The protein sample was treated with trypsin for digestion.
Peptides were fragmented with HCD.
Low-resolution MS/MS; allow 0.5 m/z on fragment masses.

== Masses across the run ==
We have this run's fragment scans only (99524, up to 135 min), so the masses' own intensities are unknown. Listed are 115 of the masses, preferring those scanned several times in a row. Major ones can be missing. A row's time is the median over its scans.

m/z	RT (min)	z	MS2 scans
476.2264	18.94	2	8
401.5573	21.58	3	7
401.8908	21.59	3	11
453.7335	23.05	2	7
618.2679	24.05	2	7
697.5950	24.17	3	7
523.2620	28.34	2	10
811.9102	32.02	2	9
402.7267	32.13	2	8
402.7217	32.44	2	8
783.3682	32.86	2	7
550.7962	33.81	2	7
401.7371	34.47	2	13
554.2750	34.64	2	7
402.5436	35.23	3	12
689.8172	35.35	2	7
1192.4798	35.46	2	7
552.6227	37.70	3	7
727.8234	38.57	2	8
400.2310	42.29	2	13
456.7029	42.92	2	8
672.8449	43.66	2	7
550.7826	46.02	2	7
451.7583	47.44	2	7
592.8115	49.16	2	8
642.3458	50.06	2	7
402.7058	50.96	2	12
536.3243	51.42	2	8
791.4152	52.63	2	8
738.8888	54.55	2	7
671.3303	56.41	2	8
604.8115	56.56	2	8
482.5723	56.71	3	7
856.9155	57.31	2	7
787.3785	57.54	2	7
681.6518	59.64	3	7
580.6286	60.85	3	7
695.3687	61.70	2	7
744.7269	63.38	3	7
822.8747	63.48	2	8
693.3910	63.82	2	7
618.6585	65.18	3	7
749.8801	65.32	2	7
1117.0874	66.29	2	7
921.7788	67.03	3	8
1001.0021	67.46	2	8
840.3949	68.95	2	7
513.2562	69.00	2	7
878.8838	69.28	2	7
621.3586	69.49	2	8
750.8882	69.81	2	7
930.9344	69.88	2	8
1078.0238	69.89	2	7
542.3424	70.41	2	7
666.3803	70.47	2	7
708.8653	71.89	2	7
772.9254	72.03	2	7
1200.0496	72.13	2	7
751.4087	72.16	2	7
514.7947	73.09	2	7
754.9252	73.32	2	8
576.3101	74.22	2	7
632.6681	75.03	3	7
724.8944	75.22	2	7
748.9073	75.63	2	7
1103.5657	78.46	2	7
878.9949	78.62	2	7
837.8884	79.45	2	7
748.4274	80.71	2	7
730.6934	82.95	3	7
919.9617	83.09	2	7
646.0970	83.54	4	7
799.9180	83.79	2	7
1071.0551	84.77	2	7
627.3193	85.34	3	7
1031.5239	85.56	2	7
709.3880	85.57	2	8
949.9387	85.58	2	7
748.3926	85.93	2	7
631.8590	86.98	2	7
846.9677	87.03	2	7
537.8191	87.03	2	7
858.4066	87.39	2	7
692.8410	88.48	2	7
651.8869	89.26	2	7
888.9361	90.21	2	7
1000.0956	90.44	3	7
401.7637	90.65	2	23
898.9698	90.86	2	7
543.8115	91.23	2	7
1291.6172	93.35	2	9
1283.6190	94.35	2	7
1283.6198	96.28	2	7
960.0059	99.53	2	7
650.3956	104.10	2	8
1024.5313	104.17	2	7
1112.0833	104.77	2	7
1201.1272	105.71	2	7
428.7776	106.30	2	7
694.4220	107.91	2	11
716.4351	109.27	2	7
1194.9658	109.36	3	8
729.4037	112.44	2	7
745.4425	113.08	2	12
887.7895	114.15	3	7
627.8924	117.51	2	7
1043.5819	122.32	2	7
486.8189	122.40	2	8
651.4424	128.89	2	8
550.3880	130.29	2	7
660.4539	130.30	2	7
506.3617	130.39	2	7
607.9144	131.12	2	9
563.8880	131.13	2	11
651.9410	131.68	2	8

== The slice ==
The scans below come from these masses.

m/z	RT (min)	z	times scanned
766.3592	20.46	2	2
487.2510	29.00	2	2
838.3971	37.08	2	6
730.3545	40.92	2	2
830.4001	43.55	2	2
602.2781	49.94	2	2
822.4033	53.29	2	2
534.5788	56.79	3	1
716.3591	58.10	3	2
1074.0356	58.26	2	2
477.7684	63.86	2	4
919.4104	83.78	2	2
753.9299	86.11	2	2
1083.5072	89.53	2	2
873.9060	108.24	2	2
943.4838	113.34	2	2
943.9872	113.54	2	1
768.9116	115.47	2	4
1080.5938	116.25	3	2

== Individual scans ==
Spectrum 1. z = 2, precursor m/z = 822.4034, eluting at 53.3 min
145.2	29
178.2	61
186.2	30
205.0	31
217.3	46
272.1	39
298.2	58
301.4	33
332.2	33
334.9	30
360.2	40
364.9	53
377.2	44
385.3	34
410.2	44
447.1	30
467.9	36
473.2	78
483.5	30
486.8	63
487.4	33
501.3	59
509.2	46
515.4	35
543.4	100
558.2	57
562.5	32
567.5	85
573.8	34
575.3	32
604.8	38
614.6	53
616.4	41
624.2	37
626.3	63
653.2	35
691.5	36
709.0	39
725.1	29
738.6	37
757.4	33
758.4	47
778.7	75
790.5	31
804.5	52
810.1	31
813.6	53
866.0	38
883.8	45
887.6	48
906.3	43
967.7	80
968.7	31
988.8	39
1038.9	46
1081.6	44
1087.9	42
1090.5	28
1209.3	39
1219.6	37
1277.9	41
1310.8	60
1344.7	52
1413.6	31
Peak annotations: b2-17 186.2, y5 543.4, y6 614.6, parent-18(2+) 813.6, y10 967.7, y10 isotope 968.7, y11 1081.6, y14 1310.8
Proposed peptide: AMMGATNPANAAPGTIR
Conf.: 90%
Alternatives: n/a

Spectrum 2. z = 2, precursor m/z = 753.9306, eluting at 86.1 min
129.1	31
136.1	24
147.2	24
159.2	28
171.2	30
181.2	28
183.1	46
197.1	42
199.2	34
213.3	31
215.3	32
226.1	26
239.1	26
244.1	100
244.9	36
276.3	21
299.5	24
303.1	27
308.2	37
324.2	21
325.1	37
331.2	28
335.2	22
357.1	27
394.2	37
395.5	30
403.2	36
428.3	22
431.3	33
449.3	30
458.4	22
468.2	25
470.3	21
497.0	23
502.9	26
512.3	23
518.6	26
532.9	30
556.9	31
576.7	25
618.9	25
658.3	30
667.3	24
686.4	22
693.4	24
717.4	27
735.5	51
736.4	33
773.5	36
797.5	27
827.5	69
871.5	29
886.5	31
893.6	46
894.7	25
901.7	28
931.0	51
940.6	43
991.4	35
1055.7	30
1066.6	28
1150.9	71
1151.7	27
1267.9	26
Peak annotations: y1-18 129.1, y1 147.2, b2-18 226.1, b2 244.1, y3 303.1, b3 357.1, y10-18(2+) 518.6, y8 827.5, y9 940.6, y11 1150.9, y11 isotope 1151.7
Proposed peptide: QDLPILPANIEGVK
Conf.: 90%
Alternatives: n/a

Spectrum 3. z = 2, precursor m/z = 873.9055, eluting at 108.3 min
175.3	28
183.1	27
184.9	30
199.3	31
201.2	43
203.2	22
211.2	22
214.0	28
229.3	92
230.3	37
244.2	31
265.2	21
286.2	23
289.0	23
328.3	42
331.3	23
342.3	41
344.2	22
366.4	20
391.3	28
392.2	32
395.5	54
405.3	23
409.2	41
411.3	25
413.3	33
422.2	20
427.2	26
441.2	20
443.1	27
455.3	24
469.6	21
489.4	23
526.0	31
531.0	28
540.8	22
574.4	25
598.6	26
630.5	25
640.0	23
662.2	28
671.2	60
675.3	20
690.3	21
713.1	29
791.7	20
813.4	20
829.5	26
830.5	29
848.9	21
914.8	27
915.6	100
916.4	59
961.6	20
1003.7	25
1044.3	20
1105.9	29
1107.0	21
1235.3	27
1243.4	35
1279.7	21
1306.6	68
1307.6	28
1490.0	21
Peak annotations: y1 175.3, a2 201.2, b2-18 211.2, b2 229.3, b3 342.3, y3-18 391.3, y3 409.2, a4 413.3, b4 441.2, y5 671.2, a6 675.3, y7 915.6, y8 1044.3, y10 1306.6, y10 isotope 1307.6
Proposed peptide: DLLVDM[+15.9949]EPFFDAYR
Conf.: 99%
Alternatives: n/a

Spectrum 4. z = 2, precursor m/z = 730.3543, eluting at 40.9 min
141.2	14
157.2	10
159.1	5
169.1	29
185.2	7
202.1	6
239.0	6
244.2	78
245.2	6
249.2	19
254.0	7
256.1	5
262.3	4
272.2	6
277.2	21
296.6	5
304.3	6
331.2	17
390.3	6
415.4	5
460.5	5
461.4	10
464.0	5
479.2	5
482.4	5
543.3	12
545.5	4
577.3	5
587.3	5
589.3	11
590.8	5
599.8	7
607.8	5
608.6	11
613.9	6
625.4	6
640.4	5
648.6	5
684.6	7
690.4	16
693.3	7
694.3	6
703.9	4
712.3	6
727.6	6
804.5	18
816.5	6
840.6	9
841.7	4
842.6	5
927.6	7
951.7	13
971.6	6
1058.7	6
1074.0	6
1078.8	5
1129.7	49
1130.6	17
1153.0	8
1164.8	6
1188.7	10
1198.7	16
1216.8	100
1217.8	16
Peak annotations: b2-18 141.2, b2 159.1, y3 244.2, y4 331.2, b5 543.3, b6 640.4, b7 727.6, b8 840.6, b8 isotope 841.7, b9 927.6, b11 1129.7, b11 isotope 1130.6, a12 1188.7, b12-18 1198.7, b12 1216.8, b12 isotope 1217.8
Proposed peptide: GTEVRPSLSSDSPAG
Conf.: 99%
Alternatives: n/a

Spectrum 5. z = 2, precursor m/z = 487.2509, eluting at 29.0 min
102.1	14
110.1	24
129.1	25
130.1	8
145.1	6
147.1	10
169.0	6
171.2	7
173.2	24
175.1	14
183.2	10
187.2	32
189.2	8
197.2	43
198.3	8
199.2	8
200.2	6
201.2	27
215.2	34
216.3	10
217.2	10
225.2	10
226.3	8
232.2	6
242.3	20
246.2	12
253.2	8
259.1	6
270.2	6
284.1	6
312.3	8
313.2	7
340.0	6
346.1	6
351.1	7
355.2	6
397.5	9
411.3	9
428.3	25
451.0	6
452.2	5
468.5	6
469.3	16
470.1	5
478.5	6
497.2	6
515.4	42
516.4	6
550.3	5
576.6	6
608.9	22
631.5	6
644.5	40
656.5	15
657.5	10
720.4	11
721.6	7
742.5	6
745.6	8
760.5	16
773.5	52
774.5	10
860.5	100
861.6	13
Peak annotations: a2 173.2, y1 175.1, b2-18 183.2, b2 201.2, y2 232.2, b3-18 312.3, y4 428.3, parent-18(2+) 478.5, y5 515.4, y5 isotope 516.4, y6 644.5, b7 742.5, y7 773.5, y7 isotope 774.5, y8 860.5, y8 isotope 861.6
Proposed peptide: ISEESPVGR
Conf.: 99%
Alternatives: n/a

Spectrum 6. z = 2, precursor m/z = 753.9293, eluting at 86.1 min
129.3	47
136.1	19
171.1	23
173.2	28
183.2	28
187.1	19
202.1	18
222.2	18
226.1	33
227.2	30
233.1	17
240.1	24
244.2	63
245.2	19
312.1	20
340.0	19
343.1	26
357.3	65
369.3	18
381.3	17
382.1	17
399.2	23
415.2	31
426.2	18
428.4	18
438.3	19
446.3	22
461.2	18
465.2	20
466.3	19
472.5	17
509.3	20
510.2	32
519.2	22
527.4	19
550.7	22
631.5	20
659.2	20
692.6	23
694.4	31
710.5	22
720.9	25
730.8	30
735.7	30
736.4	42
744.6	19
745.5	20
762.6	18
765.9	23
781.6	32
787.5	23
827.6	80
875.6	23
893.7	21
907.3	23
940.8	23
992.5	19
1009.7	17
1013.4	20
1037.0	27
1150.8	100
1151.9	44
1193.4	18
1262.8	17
The same precursor as scan 2 and at about the same time. The peaks in common include scan 2's b2, b3, y8, y9 and y11.
Peak annotations: y1-18 129.3, b2 244.2, b3 357.3, y10(2+) or y5-18 527.4, y8 827.6, y9 940.8, y11 1150.8, y11 isotope 1151.9
Proposed peptide: QDLPILPANIEGVK
Conf.: 95%
Alternatives: n/a

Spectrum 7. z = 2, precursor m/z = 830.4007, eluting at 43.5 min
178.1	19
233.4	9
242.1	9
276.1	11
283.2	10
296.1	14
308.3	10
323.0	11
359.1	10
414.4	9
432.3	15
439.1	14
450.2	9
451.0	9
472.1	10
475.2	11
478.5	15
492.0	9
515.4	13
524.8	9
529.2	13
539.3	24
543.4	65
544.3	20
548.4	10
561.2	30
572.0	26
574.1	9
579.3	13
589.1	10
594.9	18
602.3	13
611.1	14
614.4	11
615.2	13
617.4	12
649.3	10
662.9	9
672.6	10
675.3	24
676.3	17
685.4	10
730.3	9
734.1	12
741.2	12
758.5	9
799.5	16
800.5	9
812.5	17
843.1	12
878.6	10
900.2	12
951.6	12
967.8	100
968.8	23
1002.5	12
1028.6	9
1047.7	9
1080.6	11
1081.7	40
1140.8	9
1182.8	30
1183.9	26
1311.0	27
Relative to scan 1, the neutral mass is about 15.99 Da heavier. Recurring here: scan 1's y5, y6, y10 and y11.
Peak annotations: a5 450.2, y5 543.4, y5 isotope 544.3, b6 579.3, y6 614.4, b7-18 675.3, y7 685.4, y8 799.5, y8 isotope 800.5, y10 967.8, y10 isotope 968.8, b11-18 1028.6, y11 1081.7, y12 1182.8, y12 isotope 1183.9
Proposed peptide: AMM[+15.9949]GATNPANAAPGTIR
Conf.: 70%
Alternatives: AM[+15.9949]MGATNPANAAPGTIR - 30%
The peaks do not settle the modification site.

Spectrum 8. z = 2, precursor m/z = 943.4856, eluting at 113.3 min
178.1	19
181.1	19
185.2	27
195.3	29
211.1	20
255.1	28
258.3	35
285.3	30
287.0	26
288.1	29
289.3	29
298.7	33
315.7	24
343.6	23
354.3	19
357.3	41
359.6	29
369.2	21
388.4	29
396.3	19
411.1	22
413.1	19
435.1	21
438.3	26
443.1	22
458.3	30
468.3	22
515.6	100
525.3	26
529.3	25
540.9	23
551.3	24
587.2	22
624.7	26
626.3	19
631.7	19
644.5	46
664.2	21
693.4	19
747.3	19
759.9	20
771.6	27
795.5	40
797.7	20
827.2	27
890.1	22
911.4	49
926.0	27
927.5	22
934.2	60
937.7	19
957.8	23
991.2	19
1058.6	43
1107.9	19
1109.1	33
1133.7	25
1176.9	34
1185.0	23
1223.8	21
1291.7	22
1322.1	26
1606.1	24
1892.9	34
Peak annotations: b2 185.2, y2 289.3, y4 515.6, y5 644.5, parent-18(2+) 934.2, y9 1058.6
Proposed peptide: ALIQDWTDADLELLNR
Conf.: 90%
Alternatives: n/a

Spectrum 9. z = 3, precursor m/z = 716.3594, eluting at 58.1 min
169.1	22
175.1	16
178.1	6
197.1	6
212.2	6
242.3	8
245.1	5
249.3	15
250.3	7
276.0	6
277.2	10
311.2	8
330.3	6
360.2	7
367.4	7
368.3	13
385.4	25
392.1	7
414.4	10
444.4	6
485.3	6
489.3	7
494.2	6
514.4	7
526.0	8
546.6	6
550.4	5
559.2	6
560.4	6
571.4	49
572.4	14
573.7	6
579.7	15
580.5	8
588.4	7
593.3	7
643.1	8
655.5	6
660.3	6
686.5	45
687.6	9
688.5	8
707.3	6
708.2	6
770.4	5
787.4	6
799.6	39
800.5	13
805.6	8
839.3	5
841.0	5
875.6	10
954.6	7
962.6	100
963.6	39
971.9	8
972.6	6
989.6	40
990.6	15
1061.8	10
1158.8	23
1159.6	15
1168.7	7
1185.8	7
Peak annotations: y1 175.1, b2-18 197.1, y3-18 367.4, y3-17 368.3, y3 385.4, y4 514.4, y5 571.4, y5 isotope 572.4, y10(2+) 579.7, b6 660.3, y6 686.5, y6 isotope 687.6, y7 799.6, y7 isotope 800.5, b9 875.6, y8 962.6, y8 isotope 963.6, b10 989.6, b10 isotope 990.6, y9 1061.8, y10 1158.8, y10 isotope 1159.6, b12-17 1168.7, b12 1185.8
Proposed peptide: VDKDTTGSANPVYLDGEPIR
Conf.: 99%
Alternatives: n/a

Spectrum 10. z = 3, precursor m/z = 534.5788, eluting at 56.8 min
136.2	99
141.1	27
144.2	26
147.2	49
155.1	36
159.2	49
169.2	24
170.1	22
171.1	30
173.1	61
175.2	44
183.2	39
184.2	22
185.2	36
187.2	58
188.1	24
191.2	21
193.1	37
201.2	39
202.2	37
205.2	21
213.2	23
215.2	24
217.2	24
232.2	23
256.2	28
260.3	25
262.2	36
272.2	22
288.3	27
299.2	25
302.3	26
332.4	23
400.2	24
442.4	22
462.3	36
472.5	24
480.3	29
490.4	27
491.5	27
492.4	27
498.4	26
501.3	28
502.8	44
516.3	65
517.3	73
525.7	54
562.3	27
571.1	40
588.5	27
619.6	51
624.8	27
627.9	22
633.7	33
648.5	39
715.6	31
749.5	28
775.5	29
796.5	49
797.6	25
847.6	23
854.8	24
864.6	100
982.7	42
Peak annotations: imm. Y 136.2, y1 147.2, imm. W 159.2, a2 173.1, b2-18 183.2, b2 201.2, y2 262.2, b4 462.3, b9-18(2+) 516.3, b9(2+) 525.7, y9(2+) 571.1, y10(2+) 627.9, y6 796.5, y6 isotope 797.6, y7 982.7
Proposed peptide: EAFNSAWDQYKDK
Conf.: 99%
Alternatives: n/a

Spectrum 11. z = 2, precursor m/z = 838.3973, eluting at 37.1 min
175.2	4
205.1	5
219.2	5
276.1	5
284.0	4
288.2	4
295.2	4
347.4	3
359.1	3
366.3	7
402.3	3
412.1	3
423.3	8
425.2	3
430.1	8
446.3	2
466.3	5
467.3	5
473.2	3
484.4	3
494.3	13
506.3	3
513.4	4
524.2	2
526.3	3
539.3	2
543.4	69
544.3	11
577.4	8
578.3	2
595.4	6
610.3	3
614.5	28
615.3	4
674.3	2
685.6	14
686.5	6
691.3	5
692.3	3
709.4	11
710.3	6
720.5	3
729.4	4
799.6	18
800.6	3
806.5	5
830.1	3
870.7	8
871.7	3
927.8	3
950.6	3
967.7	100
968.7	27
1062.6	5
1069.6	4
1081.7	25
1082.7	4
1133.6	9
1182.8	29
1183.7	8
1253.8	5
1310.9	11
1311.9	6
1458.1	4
Relative to scan 1, this peptide measures about 31.99 Da heavier. The peaks in common include scan 1's y5, y6, y10, y11 and y14.
Peak annotations: y1 175.2, b2 219.2, y2 288.2, b3 366.3, b4 423.3, y4 446.3, a5 466.3, y10(2+) 484.4, b5 494.3, y5 543.4, y5 isotope 544.3, b6-18 577.4, b6-18 isotope 578.3, b6 595.4, y6 614.5, y6 isotope 615.3, y7 685.6, y7 isotope 686.5, b7 709.4, b7 isotope 710.3, y8 799.6, y8 isotope 800.6, b8 806.5, y9 870.7, y9 isotope 871.7, y10-17 950.6, y10 967.7, y10 isotope 968.7, b11 1062.6, y11 1081.7, y11 isotope 1082.7, b12 1133.6, y12 1182.8, y12 isotope 1183.7, y13 1253.8, y14 1310.9, y14 isotope 1311.9
Proposed peptide: AM[+15.9949]M[+15.9949]GATNPANAAPGTIR
Conf.: 99%
Alternatives: n/a

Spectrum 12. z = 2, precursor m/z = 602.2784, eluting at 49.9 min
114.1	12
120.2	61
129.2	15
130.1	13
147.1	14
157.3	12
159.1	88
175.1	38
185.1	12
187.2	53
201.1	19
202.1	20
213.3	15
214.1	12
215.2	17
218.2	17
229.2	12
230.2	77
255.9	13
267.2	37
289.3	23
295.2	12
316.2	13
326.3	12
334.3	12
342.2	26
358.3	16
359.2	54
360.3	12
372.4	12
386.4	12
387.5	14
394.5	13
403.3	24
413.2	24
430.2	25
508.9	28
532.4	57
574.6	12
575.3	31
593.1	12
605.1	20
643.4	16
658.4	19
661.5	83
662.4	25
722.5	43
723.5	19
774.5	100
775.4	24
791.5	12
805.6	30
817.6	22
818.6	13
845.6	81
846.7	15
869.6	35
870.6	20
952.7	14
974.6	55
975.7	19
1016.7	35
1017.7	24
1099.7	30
Peak annotations: y1-18 157.3, y1 175.1, a2 202.1, b2 230.2, b3-17 342.2, b3 359.2, b3 isotope 360.3, y3 403.3, b4-17 413.2, b4 430.2, y4 532.4, y5-18 643.4, y5 661.5, y5 isotope 662.4, y6 774.5, y6 isotope 775.4, y7 845.6, y7 isotope 846.7, y8 974.6, y8 isotope 975.7
Proposed peptide: NDEAIEELDR
Conf.: 99%
Alternatives: n/a

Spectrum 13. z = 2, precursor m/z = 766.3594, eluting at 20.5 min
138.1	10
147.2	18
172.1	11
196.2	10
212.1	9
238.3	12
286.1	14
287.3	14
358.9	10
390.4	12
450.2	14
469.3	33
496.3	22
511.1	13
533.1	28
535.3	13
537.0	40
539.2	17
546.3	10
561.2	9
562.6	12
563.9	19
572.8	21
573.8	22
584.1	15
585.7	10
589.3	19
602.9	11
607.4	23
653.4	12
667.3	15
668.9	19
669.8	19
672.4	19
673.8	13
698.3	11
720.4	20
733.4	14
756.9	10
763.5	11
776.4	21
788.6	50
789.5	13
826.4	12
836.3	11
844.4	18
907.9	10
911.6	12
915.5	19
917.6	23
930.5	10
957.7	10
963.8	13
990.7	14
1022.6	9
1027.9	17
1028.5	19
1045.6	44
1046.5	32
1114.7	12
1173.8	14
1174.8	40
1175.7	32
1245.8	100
Peak annotations: b3 287.3, b5-18 469.3, y5 589.3, y7 788.6, y7 isotope 789.5, y8 917.6, y9 1045.6, y9 isotope 1046.5, y10 1174.8, y10 isotope 1175.7, y11 1245.8
Proposed peptide: SAQAEQEAQNAQTR
Conf.: 90%
Alternatives: n/a

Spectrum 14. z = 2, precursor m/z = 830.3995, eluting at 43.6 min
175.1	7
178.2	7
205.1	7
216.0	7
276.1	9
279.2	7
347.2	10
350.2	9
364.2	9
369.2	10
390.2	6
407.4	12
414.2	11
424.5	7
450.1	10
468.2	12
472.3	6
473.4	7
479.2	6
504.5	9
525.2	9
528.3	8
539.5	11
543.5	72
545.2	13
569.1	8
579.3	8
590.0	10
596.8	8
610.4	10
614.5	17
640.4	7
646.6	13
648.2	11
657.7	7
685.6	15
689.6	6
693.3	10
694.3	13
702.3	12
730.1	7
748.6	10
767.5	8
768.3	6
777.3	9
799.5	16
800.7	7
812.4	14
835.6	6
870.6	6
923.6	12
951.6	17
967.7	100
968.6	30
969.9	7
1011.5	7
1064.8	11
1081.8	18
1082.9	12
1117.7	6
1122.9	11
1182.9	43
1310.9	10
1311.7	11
Relative to scan 11, this peptide measures about 16.00 Da lighter. The peaks in common include scan 11's y6, y7, y8, y9, y10, y11, y12 and y14. Moved by the same mass: that scan's b3 to 350.2, b4 to 407.4, b6 to 579.3, b7 to 693.3, b12 to 1117.7.
Peak annotations: b3 350.2, b4 407.4, y5 543.5, b6 579.3, y6 614.5, y7 685.6, b7 693.3, y8 799.5, y8 isotope 800.7, y9 870.6, y10 967.7, y10 isotope 968.6, y11 1081.8, y11 isotope 1082.9, b12 1117.7, y12 1182.9, y14 1310.9
Proposed peptide: AMM[+15.9949]GATNPANAAPGTIR
Conf.: 65%
Alternatives: AM[+15.9949]MGATNPANAAPGTIR - 30%
The peaks do not settle the modification site.

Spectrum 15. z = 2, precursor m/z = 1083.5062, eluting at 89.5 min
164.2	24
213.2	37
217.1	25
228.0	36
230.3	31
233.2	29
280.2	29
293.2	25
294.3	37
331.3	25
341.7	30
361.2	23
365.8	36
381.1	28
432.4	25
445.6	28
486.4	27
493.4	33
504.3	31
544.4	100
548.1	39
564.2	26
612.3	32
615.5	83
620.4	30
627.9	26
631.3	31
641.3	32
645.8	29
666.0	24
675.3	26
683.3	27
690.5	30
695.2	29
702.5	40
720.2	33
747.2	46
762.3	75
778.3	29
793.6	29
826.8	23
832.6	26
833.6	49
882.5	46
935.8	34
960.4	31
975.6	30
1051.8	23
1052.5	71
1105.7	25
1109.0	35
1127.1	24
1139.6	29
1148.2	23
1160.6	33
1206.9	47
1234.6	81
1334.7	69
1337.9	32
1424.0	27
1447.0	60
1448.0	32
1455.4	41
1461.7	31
Peak annotations: y2-17 293.2, y3 381.1, y4 544.4, b6-18 631.3, b7-18 702.5, b7 720.2, y6 778.3, b8 833.6, y10 1234.6, y12 1447.0, y12 isotope 1448.0
Proposed peptide: SGELDM[+15.9949]AIVQNDVAYYAYK
Conf.: 90%
Alternatives: n/a

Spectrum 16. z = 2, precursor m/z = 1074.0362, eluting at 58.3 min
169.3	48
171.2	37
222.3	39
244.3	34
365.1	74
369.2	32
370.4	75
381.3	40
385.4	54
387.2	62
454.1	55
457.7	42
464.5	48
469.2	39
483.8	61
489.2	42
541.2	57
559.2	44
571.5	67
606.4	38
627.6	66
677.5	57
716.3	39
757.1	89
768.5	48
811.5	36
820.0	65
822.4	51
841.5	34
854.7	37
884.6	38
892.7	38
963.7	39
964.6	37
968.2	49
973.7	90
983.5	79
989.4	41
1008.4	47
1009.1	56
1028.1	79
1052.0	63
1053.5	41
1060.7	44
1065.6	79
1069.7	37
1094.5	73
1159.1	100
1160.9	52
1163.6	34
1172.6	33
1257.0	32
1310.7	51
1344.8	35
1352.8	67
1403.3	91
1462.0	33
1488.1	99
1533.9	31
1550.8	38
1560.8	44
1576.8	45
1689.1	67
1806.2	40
Same neutral mass as scan 9, at another charge and at about the same time. The peaks in common include scan 9's y3, y5 and y10.
Peak annotations: y3 385.4, y5 571.5, y13(2+) 716.3, y10 1159.1, b14 1462.0, y14 1488.1, b15 1576.8
Proposed peptide: VDKDTTGSANPVYLDGEPIR
Conf.: 90%
Alternatives: n/a

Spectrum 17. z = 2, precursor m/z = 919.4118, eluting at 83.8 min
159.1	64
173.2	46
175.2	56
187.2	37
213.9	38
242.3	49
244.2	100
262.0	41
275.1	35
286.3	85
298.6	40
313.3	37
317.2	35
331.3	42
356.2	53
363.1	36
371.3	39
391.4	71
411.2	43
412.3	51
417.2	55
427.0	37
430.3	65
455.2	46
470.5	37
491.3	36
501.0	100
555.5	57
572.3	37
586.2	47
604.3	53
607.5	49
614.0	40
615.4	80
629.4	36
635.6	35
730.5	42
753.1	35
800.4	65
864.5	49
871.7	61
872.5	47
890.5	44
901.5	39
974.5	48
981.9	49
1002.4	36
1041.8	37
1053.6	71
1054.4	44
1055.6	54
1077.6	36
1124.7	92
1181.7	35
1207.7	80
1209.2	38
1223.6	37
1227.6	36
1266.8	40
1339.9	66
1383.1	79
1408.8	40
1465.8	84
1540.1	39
Peak annotations: y1 175.2, b2 187.2, b4 430.3, y10(2+) 604.3, y5 615.4, y7 890.5, y8 1053.6, y10 1207.7, b12 1223.6, y13 1408.8, y14 1465.8
Proposed peptide: DAWGSGGPGYQFPDEVR
Conf.: 99%
Alternatives: n/a

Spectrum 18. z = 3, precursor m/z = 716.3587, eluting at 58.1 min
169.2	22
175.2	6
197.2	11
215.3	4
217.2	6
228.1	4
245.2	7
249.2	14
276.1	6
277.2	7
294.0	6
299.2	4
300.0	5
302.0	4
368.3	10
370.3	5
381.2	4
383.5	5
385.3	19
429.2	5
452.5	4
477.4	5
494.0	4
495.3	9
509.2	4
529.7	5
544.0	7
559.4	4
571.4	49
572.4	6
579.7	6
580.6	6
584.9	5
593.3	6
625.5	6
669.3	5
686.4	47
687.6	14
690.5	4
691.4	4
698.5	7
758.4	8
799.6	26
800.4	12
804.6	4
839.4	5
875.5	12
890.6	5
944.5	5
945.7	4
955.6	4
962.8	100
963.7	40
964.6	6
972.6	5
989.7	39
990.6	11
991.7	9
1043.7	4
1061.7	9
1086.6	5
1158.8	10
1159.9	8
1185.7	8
The same precursor as scan 9 and at about the same time. Shared peaks include that scan's y1, y3, y5, y6, y7, y8, y9 and y10.
Peak annotations: y1 175.2, b2-18 197.2, b2 215.3, y3-17 368.3, y3 385.3, b10(2+) 495.3, b11(2+) 544.0, b5 559.4, y5 571.4, y5 isotope 572.4, y6 686.4, y6 isotope 687.6, y7 799.6, b8 804.6, b9 875.5, y8-18 944.5, y8 962.8, y8 isotope 963.7, b10 989.7, b10 isotope 990.6, y9-18 1043.7, y9 1061.7, b11 1086.6, y10 1158.8, y10 isotope 1159.9, b12 1185.7
Proposed peptide: VDKDTTGSANPVYLDGEPIR
Conf.: 99%
Alternatives: n/a

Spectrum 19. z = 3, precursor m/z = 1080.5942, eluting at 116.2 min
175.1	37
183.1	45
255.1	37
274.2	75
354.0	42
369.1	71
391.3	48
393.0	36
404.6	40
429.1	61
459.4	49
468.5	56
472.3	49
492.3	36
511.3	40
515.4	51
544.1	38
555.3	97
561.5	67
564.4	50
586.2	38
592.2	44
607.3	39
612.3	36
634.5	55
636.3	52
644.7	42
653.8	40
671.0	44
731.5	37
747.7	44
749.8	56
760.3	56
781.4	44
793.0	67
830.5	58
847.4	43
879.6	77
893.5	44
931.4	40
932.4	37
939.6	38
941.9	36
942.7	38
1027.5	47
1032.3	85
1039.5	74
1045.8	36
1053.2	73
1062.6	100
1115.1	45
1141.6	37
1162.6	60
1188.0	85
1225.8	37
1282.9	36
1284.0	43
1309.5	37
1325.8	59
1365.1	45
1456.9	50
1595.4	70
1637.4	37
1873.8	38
Peak annotations: y1 175.1, y2 274.2, b5 515.4, y5 561.5, b6 586.2, y16(2+) 793.0, y8 931.4, b23(2+) 1062.6, b13 1282.9
Proposed peptide: LVQSSAQTLAAVIGTTLPASAAAQGEQLSTVVR at M+1
Conf.: 45%
Alternatives: n/a

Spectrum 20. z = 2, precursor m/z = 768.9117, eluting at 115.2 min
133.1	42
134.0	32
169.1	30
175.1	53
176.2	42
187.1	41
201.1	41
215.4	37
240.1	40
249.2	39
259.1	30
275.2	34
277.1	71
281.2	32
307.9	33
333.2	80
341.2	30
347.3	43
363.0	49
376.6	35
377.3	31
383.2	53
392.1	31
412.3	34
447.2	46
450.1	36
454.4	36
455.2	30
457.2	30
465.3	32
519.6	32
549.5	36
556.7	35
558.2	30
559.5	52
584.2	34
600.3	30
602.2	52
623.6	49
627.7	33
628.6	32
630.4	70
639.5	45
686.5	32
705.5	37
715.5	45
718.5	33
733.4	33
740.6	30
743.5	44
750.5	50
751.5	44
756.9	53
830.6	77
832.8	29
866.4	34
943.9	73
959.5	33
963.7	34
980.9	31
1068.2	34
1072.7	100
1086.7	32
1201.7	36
Peak annotations: y3 333.2, b4-18 447.2, b4 465.3, y5 559.5, y6 630.4, y7 743.5, y8 830.6, y10 1072.7, y11 1201.7
Proposed peptide: STFEELSLALLDAK
Conf.: 99%
Alternatives: n/a

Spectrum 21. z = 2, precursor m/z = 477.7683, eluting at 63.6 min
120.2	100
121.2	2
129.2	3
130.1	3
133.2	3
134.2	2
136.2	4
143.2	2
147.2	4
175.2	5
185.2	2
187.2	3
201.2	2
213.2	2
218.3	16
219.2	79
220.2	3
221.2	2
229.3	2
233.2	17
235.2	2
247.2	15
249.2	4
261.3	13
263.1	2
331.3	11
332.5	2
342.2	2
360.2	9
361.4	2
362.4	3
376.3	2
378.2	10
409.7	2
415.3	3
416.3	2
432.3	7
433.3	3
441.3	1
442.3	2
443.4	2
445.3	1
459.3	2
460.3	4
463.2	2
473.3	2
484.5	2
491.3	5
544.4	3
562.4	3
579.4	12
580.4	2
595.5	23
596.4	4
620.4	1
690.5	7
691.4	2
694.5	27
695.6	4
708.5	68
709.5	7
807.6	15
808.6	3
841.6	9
Peak annotations: imm. F 120.2, y1-18 129.2, imm. Y 136.2, y1 147.2, y2-17 201.2, y2 218.3, a2 233.2, b2 261.3, b3 360.2, y5 595.5, y5 isotope 596.4, y6 694.5, y6 isotope 695.6, y7 841.6
Proposed peptide: LFVDVYAK
Conf.: 95%
Alternatives: n/a

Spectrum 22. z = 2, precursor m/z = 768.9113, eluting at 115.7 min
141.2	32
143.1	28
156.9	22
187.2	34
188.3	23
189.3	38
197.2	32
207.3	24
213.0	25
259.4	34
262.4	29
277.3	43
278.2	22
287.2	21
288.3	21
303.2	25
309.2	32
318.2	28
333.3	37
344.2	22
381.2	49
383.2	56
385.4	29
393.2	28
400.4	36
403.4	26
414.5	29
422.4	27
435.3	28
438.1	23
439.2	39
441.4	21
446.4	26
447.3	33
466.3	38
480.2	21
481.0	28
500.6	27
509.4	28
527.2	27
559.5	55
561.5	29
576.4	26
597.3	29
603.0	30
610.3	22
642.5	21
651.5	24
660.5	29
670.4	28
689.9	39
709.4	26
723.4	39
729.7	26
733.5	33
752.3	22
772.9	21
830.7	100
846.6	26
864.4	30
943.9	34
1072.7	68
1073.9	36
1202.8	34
Same precursor as scan 20. The peaks in common include scan 20's y3, y5, y8 and y10.
Peak annotations: b2 189.3, b3-18 318.2, y3 333.3, y4 446.4, b4-18 447.3, y5 559.5, b5-18 576.4, y8 830.7, y9 943.9, y10 1072.7, y10 isotope 1073.9
Proposed peptide: STFEELSLALLDAK
Conf.: 99%
Alternatives: n/a

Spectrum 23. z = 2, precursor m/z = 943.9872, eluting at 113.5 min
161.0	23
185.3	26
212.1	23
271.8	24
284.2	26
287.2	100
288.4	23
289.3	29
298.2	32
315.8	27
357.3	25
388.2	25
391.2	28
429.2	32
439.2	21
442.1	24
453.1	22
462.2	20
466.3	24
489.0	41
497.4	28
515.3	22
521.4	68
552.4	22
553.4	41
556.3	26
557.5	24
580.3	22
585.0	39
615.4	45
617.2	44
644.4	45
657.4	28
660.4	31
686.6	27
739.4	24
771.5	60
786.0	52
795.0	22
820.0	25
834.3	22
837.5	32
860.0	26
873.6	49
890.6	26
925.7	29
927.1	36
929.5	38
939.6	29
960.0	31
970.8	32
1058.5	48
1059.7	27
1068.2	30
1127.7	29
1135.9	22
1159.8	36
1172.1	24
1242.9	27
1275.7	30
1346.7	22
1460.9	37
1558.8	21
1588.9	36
Peak annotations: b2 185.3, y2 289.3, b3 298.2, y4-18 497.4, y4 515.3, y10(2+) 580.3, y5 644.4, y6-18 739.4, y13(2+) 795.0, y9 1058.5, y10 1159.8, b11 1242.9, y12 1460.9, y13 1588.9
Proposed peptide: ALIQDWTDADLELLNR at M+1
Conf.: 99%
Alternatives: n/a

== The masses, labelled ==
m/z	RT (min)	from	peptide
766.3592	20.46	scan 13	SAQAEQEAQNAQTR
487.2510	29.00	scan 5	ISEESPVGR
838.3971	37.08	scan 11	AM[+15.9949]M[+15.9949]GATNPANAAPGTIR
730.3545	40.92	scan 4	GTEVRPSLSSDSPAG
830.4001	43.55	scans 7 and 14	AMM[+15.9949]GATNPANAAPGTIR (site uncertain)
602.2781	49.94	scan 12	NDEAIEELDR
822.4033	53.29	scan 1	AMMGATNPANAAPGTIR
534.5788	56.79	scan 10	EAFNSAWDQYKDK
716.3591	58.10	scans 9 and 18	VDKDTTGSANPVYLDGEPIR
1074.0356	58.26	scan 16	VDKDTTGSANPVYLDGEPIR
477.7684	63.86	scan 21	LFVDVYAK
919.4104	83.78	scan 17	DAWGSGGPGYQFPDEVR
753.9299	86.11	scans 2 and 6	QDLPILPANIEGVK
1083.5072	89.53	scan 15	SGELDM[+15.9949]AIVQNDVAYYAYK
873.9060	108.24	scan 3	DLLVDM[+15.9949]EPFFDAYR
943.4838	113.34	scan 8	ALIQDWTDADLELLNR
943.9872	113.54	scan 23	ALIQDWTDADLELLNR at M+1
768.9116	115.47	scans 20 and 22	STFEELSLALLDAK
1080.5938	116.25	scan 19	LVQSSAQTLAAVIGTTLPASAAAQGEQLSTVVR at M+1 (only a guess)